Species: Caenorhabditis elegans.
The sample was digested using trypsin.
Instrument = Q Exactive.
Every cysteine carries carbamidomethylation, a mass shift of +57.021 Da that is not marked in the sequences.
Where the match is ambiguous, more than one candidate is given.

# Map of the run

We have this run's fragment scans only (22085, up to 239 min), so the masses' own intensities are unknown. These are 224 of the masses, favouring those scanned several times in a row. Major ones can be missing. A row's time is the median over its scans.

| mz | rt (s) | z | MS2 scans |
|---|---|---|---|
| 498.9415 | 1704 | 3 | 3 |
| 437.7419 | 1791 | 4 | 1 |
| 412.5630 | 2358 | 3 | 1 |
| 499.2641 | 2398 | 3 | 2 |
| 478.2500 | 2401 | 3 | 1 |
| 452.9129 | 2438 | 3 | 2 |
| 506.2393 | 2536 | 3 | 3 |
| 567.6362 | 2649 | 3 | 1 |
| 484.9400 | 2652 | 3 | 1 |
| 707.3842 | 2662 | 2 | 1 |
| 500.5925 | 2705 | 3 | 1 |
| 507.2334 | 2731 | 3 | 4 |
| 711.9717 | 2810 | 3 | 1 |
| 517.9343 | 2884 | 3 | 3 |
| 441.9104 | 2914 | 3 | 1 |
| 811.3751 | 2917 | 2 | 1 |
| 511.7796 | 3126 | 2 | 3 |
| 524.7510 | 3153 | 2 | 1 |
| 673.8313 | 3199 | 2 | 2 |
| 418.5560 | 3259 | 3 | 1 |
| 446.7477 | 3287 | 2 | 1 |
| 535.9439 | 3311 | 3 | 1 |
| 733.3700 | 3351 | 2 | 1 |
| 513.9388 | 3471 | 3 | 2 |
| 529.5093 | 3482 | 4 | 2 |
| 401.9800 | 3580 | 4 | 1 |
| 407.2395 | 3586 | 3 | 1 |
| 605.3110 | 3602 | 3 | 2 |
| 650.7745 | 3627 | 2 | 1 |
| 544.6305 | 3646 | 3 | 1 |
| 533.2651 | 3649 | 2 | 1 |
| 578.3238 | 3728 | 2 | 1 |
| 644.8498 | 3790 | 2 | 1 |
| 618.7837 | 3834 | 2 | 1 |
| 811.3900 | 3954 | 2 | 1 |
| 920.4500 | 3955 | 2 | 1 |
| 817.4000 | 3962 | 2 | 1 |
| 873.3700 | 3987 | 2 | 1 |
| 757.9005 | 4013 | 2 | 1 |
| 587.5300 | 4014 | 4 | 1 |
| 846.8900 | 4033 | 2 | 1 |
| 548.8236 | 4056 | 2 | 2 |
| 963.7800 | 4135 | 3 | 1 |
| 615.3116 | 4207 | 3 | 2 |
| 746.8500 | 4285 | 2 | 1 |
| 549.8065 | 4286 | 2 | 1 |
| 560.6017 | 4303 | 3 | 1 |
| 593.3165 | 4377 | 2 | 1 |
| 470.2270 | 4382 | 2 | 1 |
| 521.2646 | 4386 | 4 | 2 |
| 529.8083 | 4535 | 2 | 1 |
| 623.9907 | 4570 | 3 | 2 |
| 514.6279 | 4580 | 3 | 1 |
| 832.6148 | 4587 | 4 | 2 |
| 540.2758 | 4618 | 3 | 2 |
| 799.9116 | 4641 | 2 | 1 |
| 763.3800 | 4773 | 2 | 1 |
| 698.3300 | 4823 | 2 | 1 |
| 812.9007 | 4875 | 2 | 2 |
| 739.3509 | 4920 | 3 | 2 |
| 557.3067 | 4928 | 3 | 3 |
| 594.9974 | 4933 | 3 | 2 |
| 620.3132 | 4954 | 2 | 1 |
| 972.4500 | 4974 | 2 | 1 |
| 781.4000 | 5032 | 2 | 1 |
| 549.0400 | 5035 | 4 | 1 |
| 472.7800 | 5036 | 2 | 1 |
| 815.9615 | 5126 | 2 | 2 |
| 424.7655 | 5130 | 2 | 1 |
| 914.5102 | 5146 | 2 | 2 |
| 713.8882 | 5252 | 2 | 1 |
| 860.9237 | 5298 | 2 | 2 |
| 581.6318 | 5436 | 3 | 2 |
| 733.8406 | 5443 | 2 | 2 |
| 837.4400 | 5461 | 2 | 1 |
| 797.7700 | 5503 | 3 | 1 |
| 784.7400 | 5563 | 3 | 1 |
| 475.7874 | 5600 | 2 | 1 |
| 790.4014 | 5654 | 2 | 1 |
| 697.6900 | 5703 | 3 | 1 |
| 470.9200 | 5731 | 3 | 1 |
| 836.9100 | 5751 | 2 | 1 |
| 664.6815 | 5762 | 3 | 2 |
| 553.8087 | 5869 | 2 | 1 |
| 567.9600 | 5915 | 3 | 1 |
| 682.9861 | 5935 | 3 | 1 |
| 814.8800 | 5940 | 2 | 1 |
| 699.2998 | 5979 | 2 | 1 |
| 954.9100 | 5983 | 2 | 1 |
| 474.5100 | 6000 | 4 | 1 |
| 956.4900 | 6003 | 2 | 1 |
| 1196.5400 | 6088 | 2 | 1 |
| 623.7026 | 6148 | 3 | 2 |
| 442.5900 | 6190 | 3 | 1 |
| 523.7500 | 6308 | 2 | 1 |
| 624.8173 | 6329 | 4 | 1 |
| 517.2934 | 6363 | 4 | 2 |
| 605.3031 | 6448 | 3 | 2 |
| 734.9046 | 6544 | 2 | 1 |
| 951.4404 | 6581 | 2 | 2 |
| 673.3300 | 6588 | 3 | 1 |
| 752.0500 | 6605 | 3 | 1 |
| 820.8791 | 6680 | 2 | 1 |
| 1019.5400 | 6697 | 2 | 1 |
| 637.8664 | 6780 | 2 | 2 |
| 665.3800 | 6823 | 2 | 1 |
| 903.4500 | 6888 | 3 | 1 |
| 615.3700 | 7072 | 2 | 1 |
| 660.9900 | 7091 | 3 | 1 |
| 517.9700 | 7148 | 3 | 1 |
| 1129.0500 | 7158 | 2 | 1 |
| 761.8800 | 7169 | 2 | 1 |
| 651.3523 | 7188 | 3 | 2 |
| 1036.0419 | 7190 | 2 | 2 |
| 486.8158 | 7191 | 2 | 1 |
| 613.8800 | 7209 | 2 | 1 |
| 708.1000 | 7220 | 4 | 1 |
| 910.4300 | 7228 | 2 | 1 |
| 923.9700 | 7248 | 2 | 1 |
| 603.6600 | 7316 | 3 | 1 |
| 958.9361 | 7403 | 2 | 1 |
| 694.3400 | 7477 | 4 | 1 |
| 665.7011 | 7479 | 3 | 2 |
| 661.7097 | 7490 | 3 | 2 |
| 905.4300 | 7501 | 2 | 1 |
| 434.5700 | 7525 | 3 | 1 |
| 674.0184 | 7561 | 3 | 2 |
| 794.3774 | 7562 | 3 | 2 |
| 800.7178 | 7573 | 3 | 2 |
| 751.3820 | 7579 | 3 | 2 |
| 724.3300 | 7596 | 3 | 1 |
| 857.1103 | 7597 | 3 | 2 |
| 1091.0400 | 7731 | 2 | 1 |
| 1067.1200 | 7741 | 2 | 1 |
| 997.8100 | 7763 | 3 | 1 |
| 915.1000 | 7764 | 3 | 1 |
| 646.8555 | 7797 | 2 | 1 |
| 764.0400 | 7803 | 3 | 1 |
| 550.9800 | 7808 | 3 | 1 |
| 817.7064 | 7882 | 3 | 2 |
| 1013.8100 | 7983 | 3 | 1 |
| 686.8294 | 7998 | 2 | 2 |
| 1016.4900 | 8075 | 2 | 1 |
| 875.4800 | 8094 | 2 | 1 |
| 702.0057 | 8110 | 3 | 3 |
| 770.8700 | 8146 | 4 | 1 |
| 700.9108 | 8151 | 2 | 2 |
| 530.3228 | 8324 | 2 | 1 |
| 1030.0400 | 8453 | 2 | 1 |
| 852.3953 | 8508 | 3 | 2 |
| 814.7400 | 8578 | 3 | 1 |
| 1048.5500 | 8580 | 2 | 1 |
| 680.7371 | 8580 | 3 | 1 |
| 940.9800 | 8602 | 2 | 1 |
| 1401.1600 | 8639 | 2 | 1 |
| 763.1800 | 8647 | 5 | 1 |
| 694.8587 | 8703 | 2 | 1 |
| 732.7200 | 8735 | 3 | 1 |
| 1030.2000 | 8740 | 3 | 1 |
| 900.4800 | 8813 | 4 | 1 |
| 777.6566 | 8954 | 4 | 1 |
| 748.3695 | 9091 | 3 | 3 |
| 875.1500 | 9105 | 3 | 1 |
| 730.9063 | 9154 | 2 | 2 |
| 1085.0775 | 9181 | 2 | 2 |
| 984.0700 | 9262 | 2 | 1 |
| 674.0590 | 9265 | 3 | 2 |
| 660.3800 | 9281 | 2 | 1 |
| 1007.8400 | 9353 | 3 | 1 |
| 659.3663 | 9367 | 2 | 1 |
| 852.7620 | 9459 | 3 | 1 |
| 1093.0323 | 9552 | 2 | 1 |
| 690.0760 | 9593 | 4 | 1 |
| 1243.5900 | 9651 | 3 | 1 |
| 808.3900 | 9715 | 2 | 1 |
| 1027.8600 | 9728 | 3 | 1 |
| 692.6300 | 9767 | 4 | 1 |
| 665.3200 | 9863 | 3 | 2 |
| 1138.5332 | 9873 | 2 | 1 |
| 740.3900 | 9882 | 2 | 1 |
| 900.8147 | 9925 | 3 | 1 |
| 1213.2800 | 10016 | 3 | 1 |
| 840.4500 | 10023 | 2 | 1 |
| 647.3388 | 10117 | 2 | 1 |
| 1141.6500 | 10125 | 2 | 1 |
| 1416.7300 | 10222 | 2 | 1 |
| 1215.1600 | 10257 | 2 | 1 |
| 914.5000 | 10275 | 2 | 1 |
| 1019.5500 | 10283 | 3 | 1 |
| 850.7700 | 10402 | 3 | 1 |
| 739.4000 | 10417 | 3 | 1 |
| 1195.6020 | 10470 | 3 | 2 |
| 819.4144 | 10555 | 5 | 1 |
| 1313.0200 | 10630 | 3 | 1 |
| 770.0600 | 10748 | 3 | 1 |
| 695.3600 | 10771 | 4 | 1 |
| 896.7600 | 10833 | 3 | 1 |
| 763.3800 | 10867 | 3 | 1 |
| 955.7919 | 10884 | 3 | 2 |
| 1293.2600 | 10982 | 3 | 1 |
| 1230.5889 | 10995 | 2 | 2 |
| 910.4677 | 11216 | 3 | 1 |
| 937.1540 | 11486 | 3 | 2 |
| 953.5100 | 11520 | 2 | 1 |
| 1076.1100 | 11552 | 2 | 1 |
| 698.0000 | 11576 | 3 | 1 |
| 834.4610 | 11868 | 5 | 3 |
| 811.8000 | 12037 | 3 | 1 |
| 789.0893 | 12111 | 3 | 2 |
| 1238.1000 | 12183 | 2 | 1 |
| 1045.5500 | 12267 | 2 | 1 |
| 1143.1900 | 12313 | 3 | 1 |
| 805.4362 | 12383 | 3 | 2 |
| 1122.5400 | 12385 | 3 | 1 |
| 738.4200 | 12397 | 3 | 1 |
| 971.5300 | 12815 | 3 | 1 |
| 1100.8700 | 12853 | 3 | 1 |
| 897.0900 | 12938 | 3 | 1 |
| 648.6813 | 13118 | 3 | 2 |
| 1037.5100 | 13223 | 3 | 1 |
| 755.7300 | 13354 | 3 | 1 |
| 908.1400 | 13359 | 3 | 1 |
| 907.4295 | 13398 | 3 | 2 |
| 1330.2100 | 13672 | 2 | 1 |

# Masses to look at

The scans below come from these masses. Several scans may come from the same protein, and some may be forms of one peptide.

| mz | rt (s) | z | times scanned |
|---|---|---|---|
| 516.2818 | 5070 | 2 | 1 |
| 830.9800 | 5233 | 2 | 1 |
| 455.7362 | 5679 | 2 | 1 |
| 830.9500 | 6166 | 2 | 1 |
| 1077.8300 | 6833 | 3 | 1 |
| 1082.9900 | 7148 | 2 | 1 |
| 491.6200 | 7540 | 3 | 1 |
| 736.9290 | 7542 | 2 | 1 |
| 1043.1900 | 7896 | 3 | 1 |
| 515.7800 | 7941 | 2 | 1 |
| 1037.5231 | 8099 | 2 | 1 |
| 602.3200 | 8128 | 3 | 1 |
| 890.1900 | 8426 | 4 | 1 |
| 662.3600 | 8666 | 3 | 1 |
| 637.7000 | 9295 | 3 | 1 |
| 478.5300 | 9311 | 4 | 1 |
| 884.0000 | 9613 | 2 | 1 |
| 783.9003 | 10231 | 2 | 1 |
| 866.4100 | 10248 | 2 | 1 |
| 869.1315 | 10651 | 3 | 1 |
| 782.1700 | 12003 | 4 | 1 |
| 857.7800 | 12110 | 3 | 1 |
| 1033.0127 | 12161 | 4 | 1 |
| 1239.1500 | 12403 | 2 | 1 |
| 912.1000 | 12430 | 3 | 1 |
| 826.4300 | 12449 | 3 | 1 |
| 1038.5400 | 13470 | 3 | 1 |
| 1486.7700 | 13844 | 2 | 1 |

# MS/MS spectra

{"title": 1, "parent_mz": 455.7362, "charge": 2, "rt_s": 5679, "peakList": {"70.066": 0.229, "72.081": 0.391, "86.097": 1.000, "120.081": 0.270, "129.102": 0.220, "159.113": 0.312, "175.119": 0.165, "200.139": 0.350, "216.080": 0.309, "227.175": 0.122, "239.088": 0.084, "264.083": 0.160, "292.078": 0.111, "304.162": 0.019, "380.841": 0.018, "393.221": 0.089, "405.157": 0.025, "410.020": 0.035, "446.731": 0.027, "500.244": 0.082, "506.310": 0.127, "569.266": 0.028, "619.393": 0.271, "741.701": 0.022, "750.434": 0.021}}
Proposed peptide: CMLLFAR (prob. 0.99)
Explained peaks: 86.10: Imm-L/I; 120.08: Imm-F; 175.12: y1; 227.18: LL internal; 264.08: a2; 292.08: b2; 393.22: y3; 405.16: b3; 446.73: p-H2O++; 506.31: y4; 619.39: y5; 750.43: y6

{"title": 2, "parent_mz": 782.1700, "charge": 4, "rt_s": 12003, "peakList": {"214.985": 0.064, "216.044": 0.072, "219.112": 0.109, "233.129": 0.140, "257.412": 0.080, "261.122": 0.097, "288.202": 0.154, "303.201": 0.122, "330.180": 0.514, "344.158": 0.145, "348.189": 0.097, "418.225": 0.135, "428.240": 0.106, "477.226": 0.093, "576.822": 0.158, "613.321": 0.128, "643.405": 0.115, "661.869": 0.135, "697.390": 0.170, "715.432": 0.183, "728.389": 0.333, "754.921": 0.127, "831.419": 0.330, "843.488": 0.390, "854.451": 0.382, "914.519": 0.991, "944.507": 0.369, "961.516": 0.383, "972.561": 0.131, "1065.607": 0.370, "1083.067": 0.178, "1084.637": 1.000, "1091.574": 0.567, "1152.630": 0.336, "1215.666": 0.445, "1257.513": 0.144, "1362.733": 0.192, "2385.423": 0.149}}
Proposed peptide: AFADALELIPYTLAENAGLSPIHTVTELR (prob. 0.90)
Explained peaks: 219.11: b2; 288.20: y2; 428.24: y7++; 576.82: y10++; 661.87: y12++; 697.39: y13++; 831.42: b8; 854.45: y16++; 944.51: b9; 961.52: y18++; 1065.61: y9; 1083.07: y20-NH3++; 1091.57: y20++; 1152.63: y10

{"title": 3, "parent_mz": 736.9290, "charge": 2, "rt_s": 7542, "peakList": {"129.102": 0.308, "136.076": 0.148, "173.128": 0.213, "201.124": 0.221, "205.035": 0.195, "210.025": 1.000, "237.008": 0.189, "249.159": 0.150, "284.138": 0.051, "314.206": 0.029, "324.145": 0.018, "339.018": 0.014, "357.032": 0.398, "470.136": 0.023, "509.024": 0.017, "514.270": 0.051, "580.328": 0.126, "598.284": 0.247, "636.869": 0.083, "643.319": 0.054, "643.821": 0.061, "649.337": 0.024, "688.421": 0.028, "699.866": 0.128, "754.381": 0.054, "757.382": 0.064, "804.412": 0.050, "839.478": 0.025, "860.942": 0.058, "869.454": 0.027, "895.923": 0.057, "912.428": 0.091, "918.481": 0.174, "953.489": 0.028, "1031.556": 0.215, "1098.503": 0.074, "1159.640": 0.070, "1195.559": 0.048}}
Proposed peptide: SILKIDDIVMAVR (prob. 0.90)
Explained peaks: 173.13: a2; 201.12: b2; 314.21: b3; 580.33: y10++; 636.87: y11++; 688.42: y6; 918.48: y8; 1031.56: y9; 1159.64: y10

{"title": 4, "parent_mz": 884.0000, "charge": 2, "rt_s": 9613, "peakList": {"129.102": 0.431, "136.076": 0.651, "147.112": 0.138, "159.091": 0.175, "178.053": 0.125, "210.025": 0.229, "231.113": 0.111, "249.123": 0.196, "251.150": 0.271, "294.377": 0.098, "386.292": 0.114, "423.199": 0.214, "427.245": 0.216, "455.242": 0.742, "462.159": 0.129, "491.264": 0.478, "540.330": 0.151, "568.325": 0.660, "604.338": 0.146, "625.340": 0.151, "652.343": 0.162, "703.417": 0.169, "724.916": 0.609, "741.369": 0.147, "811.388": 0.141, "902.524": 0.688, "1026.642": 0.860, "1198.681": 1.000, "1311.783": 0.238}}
Proposed peptide: unassigned

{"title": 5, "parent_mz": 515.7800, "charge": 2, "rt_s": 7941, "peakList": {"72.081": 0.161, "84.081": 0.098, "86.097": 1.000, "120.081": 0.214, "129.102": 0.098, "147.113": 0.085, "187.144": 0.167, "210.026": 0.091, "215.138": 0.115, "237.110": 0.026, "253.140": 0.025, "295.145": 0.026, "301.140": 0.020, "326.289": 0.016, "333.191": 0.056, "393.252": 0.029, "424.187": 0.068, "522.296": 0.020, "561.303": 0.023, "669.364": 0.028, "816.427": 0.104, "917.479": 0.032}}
Proposed peptide: ITFFEFVK (prob. 0.90)
Explained peaks: 72.08: Imm-V; 84.08: Imm-K-NH3; 86.10: Imm-L/I; 120.08: Imm-F; 129.10: y1-H2O; 147.11: y1; 187.14: a2; 215.14: b2; 253.14: y4-NH3++; 295.15: FF internal; 393.25: y3; 424.19: FFE internal; 522.30: y4; 669.36: y5; 816.43: y6; 917.48: y7

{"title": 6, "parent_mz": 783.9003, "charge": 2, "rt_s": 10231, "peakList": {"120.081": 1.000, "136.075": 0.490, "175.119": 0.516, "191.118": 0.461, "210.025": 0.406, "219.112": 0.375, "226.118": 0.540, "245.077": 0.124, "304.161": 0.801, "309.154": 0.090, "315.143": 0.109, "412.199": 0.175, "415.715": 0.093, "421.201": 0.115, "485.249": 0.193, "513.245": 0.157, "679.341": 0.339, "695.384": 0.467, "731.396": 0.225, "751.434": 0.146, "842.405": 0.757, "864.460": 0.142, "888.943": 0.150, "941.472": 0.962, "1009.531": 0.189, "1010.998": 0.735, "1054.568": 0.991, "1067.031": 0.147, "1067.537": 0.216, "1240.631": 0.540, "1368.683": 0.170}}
Proposed peptide: TPQWLVYLFDER (prob. 0.99)
Explained peaks: 120.08: Imm-F; 136.08: Imm-Y; 175.12: y1; 226.12: PQ internal; 245.08: DE internal; 304.16: y2; 309.15: b3-H2O; 315.14: QW internal; 412.20: PQW internal; 485.25: a4; 513.25: b4; 679.34: y5; 842.41: y6; 941.47: y7; 1240.63: y9; 1368.68: y10

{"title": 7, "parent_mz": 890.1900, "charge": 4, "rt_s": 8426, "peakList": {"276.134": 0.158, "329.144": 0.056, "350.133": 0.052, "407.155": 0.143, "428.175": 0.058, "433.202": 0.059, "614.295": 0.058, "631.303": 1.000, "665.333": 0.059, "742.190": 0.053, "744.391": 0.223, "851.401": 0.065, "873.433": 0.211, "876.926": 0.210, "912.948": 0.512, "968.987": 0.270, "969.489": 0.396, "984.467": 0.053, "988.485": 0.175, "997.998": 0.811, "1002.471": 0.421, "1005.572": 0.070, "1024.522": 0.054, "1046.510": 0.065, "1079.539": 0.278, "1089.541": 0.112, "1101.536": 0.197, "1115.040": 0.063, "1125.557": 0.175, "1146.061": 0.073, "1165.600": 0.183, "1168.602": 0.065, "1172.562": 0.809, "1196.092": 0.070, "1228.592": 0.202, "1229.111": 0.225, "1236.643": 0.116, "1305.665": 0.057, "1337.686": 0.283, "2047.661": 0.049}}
Proposed peptide: ILGCRPVASVDHFN(+0.98)ADALGYADLVEEIPTGGDGK (prob. 0.65)
Explained peaks: 350.13: YAD internal; 407.16: GYAD internal; 433.20: y5; 631.30: y7; 665.33: y13++; 744.39: y8; 873.43: y9; 912.95: b17++; 969.49: b18++; 984.47: y10-H2O; 998.00: b19++; 1002.47: y10; 1079.54: b20++; 1101.54: y11; 1115.04: b21++; 1168.60: b11; 1172.56: b22++; 1229.11: b23++; 1305.67: b12

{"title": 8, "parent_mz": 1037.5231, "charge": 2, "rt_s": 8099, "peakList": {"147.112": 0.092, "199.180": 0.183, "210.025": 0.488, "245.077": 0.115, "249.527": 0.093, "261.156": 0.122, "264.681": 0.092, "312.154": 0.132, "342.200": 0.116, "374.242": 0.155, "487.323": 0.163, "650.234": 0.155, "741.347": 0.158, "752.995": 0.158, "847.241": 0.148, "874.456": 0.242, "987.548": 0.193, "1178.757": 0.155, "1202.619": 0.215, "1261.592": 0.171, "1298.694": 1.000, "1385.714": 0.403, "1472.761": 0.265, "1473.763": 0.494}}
Proposed peptide: ILDEMSSPVDLSNDALLNK (prob. 0.99)
Explained peaks: 147.11: y1; 199.18: a2; 245.08: DE internal; 261.16: y2; 312.15: PVD internal; 342.20: b3; 374.24: y3; 487.32: y4; 874.46: y8; 987.55: y9; 1298.69: y12; 1385.71: y13; 1472.76: y14

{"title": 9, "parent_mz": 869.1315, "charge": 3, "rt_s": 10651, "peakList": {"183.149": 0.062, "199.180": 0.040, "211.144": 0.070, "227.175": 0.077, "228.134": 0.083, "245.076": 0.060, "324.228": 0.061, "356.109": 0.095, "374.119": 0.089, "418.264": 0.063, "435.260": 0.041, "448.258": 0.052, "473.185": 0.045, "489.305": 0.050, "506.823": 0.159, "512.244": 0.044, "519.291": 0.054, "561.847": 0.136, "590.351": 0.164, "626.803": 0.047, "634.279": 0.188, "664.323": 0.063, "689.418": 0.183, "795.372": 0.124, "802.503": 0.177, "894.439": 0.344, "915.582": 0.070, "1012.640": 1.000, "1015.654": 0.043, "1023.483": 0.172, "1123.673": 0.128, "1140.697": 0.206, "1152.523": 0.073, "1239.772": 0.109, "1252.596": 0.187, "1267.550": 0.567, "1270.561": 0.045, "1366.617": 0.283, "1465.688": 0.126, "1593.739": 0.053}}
Proposed peptide: KGYVTDMVEEDVVQPLLVTASAIK (prob. 0.99)
Explained peaks: 183.15: PL-CO internal; 199.18: LL-CO internal; 211.14: PL internal; 227.18: LL internal; 228.13: VQ internal; 245.08: ED internal; 324.23: PLL internal; 356.11: EED-H2O internal; 374.12: EED internal; 418.26: y4; 448.26: b4; 473.19: VEED internal; 489.31: y5; 506.82: y10++; 512.24: b9++; 561.85: y11-H2O++; 590.35: y6; 634.28: b11++; 689.42: y7; 795.37: b7; 802.50: y8; 894.44: b8; 915.58: y9; 1012.64: y10; 1023.48: b9; 1123.67: y11-NH3; 1140.70: y11; 1152.52: b10; 1239.77: y12; 1267.55: b11; 1366.62: b12; 1465.69: b13; 1593.74: b14

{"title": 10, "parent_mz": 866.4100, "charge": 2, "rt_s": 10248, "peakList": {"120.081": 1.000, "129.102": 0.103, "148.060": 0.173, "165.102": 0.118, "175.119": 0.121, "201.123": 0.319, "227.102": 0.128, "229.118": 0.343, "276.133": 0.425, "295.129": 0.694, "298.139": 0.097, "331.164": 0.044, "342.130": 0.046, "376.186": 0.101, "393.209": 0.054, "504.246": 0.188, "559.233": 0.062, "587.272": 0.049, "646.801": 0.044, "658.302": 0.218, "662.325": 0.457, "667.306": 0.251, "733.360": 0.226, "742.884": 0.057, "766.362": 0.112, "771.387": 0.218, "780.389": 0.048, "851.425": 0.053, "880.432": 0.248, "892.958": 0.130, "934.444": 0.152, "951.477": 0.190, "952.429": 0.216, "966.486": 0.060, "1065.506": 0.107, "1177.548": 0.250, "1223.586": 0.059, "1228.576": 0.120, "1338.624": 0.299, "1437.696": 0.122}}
Proposed peptide: DIFQYIADKEDVFE (prob. 0.99)
Explained peaks: 120.08: Imm-F; 148.06: y1; 201.12: a2; 229.12: b2; 276.13: FQ internal; 295.13: y2; 376.19: b3; 504.25: b4; 667.31: b5; 766.36: y6; 780.39: b6; 851.43: b7; 952.43: y8; 1065.51: y9; 1223.59: b10; 1228.58: y10; 1338.62: b11; 1437.70: b12

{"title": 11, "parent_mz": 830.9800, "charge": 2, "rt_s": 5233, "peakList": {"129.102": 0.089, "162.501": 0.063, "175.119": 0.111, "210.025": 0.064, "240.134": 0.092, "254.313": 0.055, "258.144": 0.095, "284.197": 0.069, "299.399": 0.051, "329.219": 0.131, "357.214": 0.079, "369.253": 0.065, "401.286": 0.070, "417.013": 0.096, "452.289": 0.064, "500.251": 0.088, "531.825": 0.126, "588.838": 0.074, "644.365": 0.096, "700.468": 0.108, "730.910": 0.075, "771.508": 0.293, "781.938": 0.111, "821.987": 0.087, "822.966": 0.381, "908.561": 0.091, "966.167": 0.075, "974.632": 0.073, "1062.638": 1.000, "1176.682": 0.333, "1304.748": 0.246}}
Proposed peptide: VTGVQNPGHAVSILLR (prob. 0.99)
Explained peaks: 175.12: y1; 240.13: b3-H2O; 258.14: b3; 329.22: a4; 357.21: b4; 401.29: y3; 531.83: y10++; 588.84: y11++; 644.37: y12-NH3++; 700.47: y6; 730.91: y14++; 771.51: y7; 908.56: y8; 1062.64: y10; 1176.68: y11; 1304.75: y12

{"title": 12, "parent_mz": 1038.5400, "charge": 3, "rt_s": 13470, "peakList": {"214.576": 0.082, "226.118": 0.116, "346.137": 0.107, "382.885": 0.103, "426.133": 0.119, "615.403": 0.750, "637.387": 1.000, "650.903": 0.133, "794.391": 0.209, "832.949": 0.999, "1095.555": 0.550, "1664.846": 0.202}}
Proposed peptide: YLLEMLGQGAPQFPPYLVTSLCQLFAR with an M+1 precursor (prob. 0.55)
Explained peaks: 226.12: PQ internal; 794.39: y6; 832.95: y14++; 1095.56: y9

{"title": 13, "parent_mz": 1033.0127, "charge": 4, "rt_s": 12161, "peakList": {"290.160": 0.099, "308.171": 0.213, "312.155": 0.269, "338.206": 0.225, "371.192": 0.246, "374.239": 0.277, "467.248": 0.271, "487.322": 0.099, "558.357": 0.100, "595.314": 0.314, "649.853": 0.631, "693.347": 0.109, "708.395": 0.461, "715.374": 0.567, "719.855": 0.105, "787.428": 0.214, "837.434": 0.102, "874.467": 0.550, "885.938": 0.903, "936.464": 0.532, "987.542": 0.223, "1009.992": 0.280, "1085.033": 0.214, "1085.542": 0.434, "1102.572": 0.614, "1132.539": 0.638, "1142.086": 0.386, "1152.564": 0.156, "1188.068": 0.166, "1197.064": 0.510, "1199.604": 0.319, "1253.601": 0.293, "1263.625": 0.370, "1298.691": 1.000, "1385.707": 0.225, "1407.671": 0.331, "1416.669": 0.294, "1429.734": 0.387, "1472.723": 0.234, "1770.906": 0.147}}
Against scan 8, the neutral mass is about 2054.99 Da heavier. Shared peaks include that scan's y3, y4, y8, y9, y12 and y13.
Proposed peptide: GIHPTTISESFQSAAAEAEKILDEMSSPVDLSNDALLNK (prob. 0.90)
Explained peaks: 290.16: b3-H2O; 308.17: b3; 312.16: PVD internal; 371.19: SSPV internal; 374.24: y3; 487.32: y4; 558.36: y5; 649.85: y12++; 693.35: b13++; 719.86: b14-H2O++; 787.43: y7; 874.47: y8; 936.46: b9; 987.54: y9; 1085.03: b21++; 1085.54: y10-NH3; 1102.57: y10; 1152.56: b11-H2O; 1263.63: b24++; 1298.69: y12; 1385.71: y13; 1407.67: b27-NH3++

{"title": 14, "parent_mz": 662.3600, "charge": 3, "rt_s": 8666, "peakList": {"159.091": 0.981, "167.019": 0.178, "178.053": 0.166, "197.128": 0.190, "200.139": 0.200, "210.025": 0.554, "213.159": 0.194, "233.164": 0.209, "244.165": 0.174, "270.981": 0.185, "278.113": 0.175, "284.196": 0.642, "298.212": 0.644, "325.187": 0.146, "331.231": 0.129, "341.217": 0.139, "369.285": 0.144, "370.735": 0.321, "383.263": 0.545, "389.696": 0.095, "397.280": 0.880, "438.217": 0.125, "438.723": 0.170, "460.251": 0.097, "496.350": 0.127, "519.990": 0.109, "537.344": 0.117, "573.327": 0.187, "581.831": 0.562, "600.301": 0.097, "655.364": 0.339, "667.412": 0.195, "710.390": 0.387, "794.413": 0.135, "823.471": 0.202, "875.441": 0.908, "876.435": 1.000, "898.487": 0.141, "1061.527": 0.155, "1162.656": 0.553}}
Proposed peptide: IGNIYN(+0.98)FPLELHLDVAR (prob. 0.55); or IGNIYNFPLELHLDVAR with an M+1 precursor (prob. 0.30)
Either deamidation, or the instrument picked a heavier isotope.
Explained peaks (first sequence): 460.25: y4; 573.33: y5; 581.83: y10++; 655.36: y11++; 710.39: y6; 794.41: y13++; 823.47: y7; 1162.66: y10

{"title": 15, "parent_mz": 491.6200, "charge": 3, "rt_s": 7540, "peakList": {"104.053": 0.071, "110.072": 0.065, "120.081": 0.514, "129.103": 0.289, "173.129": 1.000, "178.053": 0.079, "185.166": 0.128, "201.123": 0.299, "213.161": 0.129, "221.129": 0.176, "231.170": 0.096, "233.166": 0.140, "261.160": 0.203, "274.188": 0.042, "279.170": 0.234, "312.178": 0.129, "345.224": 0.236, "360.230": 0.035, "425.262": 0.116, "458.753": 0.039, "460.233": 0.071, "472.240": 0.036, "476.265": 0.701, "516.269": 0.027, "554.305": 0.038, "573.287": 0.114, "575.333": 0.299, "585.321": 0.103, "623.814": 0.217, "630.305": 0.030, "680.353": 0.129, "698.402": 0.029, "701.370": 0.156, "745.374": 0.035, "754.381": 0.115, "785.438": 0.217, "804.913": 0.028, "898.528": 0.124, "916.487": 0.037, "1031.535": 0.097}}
Proposed peptide: SILKIDDIVMAVR (prob. 0.99)
Explained peaks: 104.05: Imm-M; 173.13: a2; 185.17: IV-CO internal; 201.12: b2; 213.16: IV internal; 274.19: y2; 345.22: y3; 472.24: KIDD internal; 476.27: y4; 575.33: y5; 785.44: b7; 898.53: b8

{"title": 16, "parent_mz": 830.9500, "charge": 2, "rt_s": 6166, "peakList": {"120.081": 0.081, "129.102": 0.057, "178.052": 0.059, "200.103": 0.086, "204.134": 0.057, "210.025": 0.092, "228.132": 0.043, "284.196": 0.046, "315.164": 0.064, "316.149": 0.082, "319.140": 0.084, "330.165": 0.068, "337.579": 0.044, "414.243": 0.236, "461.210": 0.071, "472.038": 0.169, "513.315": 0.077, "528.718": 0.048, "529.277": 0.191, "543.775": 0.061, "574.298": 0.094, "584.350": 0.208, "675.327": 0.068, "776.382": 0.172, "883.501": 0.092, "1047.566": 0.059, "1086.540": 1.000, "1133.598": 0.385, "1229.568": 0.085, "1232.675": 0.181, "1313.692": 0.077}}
Proposed peptide: ITDVVSYEAVAVPAAR (prob. 0.90)
Explained peaks: 316.15: TDV internal; 330.17: b3; 414.24: y4; 513.32: y5; 584.35: y6; 883.50: y9; 1133.60: y11; 1232.68: y12
Further peaks fit a co-eluting peptide: AAGFNLPNVTVEDQGK/2 at m/z 830.42, with 200.10: b3; 204.13: y2; 574.30: b6; 776.38: y7; 1086.54: y10

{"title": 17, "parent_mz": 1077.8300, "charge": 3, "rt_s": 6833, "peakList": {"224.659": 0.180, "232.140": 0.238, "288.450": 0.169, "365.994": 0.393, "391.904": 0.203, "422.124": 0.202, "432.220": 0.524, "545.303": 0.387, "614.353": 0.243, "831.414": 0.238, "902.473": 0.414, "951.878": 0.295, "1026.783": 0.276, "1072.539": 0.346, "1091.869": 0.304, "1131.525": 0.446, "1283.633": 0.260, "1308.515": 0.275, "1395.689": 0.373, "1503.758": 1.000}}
Proposed peptide: LLTQHFDQNANIWMN(+0.98)GSENDANTAIAEGR (prob. 0.50); or LLTQHFDQNANIWMNGSENDANTAIAEGR with an M+1 precursor (prob. 0.10)
Either deamidation, or the instrument picked a heavier isotope.
Explained peaks (first sequence): 232.14: y2; 432.22: y4; 545.30: y5; 902.47: y9; 1131.53: y11; 1395.69: b12

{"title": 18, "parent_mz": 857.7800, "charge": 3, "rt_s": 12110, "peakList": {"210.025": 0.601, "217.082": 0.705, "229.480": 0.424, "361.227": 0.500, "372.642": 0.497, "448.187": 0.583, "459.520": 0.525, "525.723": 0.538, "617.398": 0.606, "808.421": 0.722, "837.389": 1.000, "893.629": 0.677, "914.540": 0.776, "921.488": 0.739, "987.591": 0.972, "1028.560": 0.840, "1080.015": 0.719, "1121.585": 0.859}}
Proposed peptide: ESIDATIVQWTHFEQALAAVVSR (prob. 0.60)
Explained peaks: 217.08: b2; 914.54: y9; 921.49: y16++; 1028.56: y18++; 1121.59: y20++

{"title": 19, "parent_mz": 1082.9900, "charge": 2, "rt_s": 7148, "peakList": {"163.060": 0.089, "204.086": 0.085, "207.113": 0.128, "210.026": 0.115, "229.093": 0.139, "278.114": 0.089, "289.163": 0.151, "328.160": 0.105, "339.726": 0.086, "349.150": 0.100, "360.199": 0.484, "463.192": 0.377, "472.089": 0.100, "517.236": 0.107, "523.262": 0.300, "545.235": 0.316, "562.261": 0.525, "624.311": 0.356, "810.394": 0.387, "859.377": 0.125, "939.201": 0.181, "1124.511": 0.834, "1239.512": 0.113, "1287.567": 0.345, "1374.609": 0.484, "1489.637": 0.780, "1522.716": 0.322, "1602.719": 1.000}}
Proposed peptide: unassigned

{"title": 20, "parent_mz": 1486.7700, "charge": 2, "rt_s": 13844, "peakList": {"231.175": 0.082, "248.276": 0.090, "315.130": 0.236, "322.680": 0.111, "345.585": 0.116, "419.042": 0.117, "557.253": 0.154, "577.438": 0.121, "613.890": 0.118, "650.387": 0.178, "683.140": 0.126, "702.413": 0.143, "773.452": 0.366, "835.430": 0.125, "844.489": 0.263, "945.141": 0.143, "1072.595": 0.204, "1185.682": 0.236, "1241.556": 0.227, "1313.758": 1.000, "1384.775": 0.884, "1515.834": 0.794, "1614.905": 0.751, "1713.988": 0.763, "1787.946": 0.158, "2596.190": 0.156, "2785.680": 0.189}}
Proposed peptide: AQDIEAGDGTTTVVVMAGALLDAAQNLLSK (prob. 0.90)
Explained peaks: 315.13: b3; 557.25: b5; 702.41: y6; 773.45: y7; 844.49: y8; 1072.60: y10; 1185.68: y11; 1241.56: b13-H2O; 1313.76: y13; 1384.78: y14; 1515.83: y15; 1614.91: y16; 1713.99: y17

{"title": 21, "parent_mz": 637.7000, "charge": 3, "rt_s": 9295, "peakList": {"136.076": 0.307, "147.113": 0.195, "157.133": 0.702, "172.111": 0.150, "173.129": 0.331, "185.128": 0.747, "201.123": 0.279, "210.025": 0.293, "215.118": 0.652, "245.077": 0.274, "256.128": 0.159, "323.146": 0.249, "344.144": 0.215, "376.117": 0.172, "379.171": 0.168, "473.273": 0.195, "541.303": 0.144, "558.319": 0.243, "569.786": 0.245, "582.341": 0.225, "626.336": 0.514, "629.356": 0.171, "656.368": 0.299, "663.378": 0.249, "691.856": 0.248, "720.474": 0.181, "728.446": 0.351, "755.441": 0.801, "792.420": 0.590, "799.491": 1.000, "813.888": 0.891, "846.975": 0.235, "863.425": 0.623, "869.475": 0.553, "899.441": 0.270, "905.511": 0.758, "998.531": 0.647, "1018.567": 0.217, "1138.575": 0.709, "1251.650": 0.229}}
Proposed peptide: SILRDAVNELALHFLAK with an M+1 precursor (prob. 0.99)
Explained peaks: 147.11: y1; 173.13: a2; 201.12: b2; 656.37: b6; 663.38: y12++; 728.45: y6; 755.44: b7; 799.49: y7; 846.98: b15++; 869.48: b8; 998.53: b9

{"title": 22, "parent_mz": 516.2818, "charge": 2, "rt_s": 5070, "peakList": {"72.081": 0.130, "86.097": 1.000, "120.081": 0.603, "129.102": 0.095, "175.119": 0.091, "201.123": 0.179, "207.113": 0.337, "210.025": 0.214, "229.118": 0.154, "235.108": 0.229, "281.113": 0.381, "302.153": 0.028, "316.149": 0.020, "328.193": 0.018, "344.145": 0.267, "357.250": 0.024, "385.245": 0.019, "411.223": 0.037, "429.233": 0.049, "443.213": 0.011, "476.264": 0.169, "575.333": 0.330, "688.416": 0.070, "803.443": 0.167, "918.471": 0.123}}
Against scan 15, this peptide measures about 441.29 Da lighter. Recurring here: scan 15's y4 and y5. Moved by the same mass: scan 15's b7 to 344.15 (b3 here).
Proposed peptide: IDDIVMAVR (prob. 0.99)
Explained peaks: 72.08: Imm-V; 86.10: Imm-L/I; 175.12: y1; 201.12: a2; 229.12: b2; 302.15: VMA internal; 316.15: a3; 344.15: b3; 443.21: DDIV internal; 476.26: y4; 575.33: y5; 688.42: y6; 803.44: y7; 918.47: y8

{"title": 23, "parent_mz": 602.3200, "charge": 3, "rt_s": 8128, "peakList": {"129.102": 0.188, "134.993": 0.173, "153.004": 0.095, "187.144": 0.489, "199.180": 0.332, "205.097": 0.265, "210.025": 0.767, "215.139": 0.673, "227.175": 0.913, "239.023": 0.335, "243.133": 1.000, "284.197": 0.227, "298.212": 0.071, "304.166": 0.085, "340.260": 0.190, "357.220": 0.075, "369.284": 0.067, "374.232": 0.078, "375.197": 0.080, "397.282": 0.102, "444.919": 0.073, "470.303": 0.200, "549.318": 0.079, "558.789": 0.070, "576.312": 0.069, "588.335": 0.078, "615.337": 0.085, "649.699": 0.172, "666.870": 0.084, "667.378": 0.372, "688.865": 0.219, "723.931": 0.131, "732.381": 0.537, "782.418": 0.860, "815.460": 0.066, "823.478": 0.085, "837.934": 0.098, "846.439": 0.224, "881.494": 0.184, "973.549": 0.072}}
Proposed peptide: LEVSFIHMLEQFRR (prob. 0.90)
Explained peaks: 215.14: a2; 243.13: b2; 558.79: y8++; 588.34: y4-H2O; 615.34: y9++; 688.87: y10++; 732.38: y11++; 846.44: y13++

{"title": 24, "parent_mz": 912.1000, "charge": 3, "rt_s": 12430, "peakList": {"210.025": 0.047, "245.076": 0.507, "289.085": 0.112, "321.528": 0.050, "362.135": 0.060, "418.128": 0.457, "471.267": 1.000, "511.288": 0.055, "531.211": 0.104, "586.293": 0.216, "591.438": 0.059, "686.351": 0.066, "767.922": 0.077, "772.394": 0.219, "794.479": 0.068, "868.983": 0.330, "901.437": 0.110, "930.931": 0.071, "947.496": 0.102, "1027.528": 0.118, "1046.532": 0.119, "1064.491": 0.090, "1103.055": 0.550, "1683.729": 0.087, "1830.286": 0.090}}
Proposed peptide: (+42.01)-MDELPVLNSLCKDLYESVDPQAR (prob. 0.90)
Explained peaks: 245.08: DE internal; 289.09: b2; 418.13: b3; 471.27: y4; 511.29: PVLNS internal; 531.21: b4; 586.29: y5; 772.39: y7; 901.44: y8; 1064.49: y9

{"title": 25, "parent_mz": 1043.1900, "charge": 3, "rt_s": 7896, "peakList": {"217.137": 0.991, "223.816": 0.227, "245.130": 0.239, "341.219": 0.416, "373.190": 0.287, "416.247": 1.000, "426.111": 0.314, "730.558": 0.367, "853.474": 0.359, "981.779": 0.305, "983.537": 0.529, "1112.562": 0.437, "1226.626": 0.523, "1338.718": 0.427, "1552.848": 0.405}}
Proposed peptide: MIQSGN(+0.98)GDVTITNDGATILNQMSVIHPTAK (prob. 0.30); or MIQSGNGDVTITNDGATILNQMSVIHPTAK with an M+1 precursor (prob. 0.25); or MIQSGNGDVTITN(+0.98)DGATILNQMSVIHPTAK (prob. 0.05)
Either deamidation, or the instrument picked a heavier isotope.
Explained peaks (first sequence): 217.14: a2; 245.13: b2; 341.22: ILN internal; 373.19: b3; 416.25: y4; 983.54: y9; 1338.72: y12; 1552.85: y14

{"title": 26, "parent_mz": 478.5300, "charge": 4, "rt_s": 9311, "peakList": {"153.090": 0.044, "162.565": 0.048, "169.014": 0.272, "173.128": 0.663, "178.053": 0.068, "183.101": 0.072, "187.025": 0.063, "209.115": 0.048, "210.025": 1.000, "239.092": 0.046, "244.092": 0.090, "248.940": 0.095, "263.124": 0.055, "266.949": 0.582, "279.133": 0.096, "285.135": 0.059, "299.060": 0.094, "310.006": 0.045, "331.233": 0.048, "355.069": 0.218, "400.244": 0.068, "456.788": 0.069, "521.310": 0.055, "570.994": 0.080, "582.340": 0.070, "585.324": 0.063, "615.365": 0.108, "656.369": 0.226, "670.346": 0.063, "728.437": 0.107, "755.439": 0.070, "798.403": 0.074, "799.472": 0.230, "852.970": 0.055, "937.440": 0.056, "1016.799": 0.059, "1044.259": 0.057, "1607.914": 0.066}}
Proposed peptide: SILRDAVNELALHFLAK with an M+1 precursor (prob. 0.95)
Explained peaks: 173.13: a2; 331.23: y3; 400.24: y7++; 456.79: y8++; 521.31: y9++; 585.32: b5; 615.37: y5; 656.37: b6; 728.44: y6; 755.44: b7; 799.47: y7

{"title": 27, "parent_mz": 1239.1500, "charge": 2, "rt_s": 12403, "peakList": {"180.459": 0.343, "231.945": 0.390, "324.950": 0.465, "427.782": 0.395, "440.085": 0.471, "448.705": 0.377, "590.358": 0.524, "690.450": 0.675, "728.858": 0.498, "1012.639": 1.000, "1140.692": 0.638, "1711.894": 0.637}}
Relative to scan 9, the neutral mass is about 128.09 Da lighter. Recurring here: scan 9's y6, y10 and y11.
Proposed peptide: GYVTDMVEEDVVQPLLVTASAIK (prob. 0.60)
Explained peaks: 590.36: y6; 1012.64: y10; 1140.69: y11

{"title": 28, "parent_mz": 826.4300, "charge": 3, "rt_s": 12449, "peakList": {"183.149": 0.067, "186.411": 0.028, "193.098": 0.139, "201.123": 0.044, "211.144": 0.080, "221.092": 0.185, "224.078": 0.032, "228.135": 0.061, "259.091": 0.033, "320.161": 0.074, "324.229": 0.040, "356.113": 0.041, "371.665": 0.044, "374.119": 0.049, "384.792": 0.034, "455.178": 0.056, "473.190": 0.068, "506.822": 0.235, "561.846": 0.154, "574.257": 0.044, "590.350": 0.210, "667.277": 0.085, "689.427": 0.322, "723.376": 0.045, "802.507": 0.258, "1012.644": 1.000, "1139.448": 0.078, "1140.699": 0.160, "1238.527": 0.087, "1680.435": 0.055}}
Compared with scan 9, this peptide measures about 128.10 Da lighter. Recurring here: scan 9's y6, y7, y8, y10, y10++ and y11. Moved by the same mass: scan 9's b4 to 320.16 (b3 here), b7 to 667.28 (b6 here), b11 to 1139.45 (b10 here), b12 to 1238.53 (b11 here).
Proposed peptide: GYVTDMVEEDVVQPLLVTASAIK (prob. 0.90)
Explained peaks: 183.15: PL-CO internal; 193.10: a2; 201.12: y4-NH3++; 211.14: PL internal; 221.09: b2; 228.14: VQ internal; 259.09: EE internal; 320.16: b3; 324.23: PLL internal; 374.12: EED internal; 473.19: VEED internal; 506.82: y10++; 561.85: y11-H2O++; 590.35: y6; 667.28: b6; 689.43: y7; 802.51: y8; 1012.64: y10; 1139.45: b10; 1140.70: y11; 1238.53: b11

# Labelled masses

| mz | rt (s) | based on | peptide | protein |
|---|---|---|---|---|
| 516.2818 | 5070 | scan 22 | IDDIVMAVR | cct-4 |
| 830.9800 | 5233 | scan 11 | VTGVQNPGHAVSILLR | cct-4 |
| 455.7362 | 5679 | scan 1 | CMLLFAR | xpo-7 |
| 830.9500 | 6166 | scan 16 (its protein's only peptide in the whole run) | ITDVVSYEAVAVPAAR | lpin-1 (rests on one peptide) |
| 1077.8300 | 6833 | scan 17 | LLTQHFDQNANIWMN(+0.98)GSENDANTAIAEGR (uncertain) | xpo-7, if the peptide is right |
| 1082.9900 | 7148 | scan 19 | unknown | - |
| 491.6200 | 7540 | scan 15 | SILKIDDIVMAVR | cct-4 |
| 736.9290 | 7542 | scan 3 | SILKIDDIVMAVR | cct-4 |
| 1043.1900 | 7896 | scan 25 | MIQSGN(+0.98)GDVTITNDGATILNQMSVIHPTAK (only a guess) | cct-4, if the peptide is right |
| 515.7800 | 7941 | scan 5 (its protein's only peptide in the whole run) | ITFFEFVK | EF-hand domain-containing protein (Q20358) (rests on one peptide) |
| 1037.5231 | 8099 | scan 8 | ILDEMSSPVDLSNDALLNK | cct-4 |
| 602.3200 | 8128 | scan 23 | LEVSFIHMLEQFRR | xpo-7 |
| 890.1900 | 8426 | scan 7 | ILGCRPVASVDHFN(+0.98)ADALGYADLVEEIPTGGDGK (uncertain) | cct-4, if the peptide is right |
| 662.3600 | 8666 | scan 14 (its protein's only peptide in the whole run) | IGNIYN(+0.98)FPLELHLDVAR (uncertain) | cdc-48.3 (rests on one peptide) |
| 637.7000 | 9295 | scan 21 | SILRDAVNELALHFLAK with an M+1 precursor | cct-4 |
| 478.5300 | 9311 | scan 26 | SILRDAVNELALHFLAK with an M+1 precursor | cct-4 |
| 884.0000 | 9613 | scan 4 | unknown | - |
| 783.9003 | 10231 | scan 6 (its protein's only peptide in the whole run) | TPQWLVYLFDER | der-2 (rests on one peptide) |
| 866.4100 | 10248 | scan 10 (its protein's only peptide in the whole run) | DIFQYIADKEDVFE | ndab-1 (rests on one peptide) |
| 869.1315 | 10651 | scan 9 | KGYVTDMVEEDVVQPLLVTASAIK | cct-4 |
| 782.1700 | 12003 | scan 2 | AFADALELIPYTLAENAGLSPIHTVTELR | cct-4 |
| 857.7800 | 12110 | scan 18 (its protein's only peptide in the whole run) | ESIDATIVQWTHFEQALAAVVSR (uncertain) | cdc-48.3, if the peptide is right (rests on one peptide) |
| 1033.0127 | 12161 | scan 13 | GIHPTTISESFQSAAAEAEKILDEMSSPVDLSNDALLNK | cct-4 |
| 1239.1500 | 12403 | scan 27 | GYVTDMVEEDVVQPLLVTASAIK (uncertain) | cct-4, if the peptide is right |
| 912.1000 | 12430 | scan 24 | (+42.01)-MDELPVLNSLCKDLYESVDPQAR | xpo-7 |
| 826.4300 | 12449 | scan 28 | GYVTDMVEEDVVQPLLVTASAIK | cct-4 |
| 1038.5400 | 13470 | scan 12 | YLLEMLGQGAPQFPPYLVTSLCQLFAR with an M+1 precursor (uncertain) | xpo-7, if the peptide is right |
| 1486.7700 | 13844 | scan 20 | AQDIEAGDGTTTVVVMAGALLDAAQNLLSK | cct-4 |

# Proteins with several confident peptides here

- Scans 1, 23 and 24: 3 peptides of Exportin-7 (xpo-7, Q18476). These scans cover residues 1-23, 43-49 and 552-565 of its 1096 residues. Scans 12 and 17 may belong here too.
- Scans 2, 3, 8, 9, 11, 13, 15, 20, 21, 22, 26 and 28: 10 peptides of T-complex protein 1 subunit delta (cct-4, P47208). These scans cover residues 96-164, 303-319, 376-391, 453-481, 497-520 and 528-540 of its 540 residues. Scans 7, 25 and 27 may belong here too.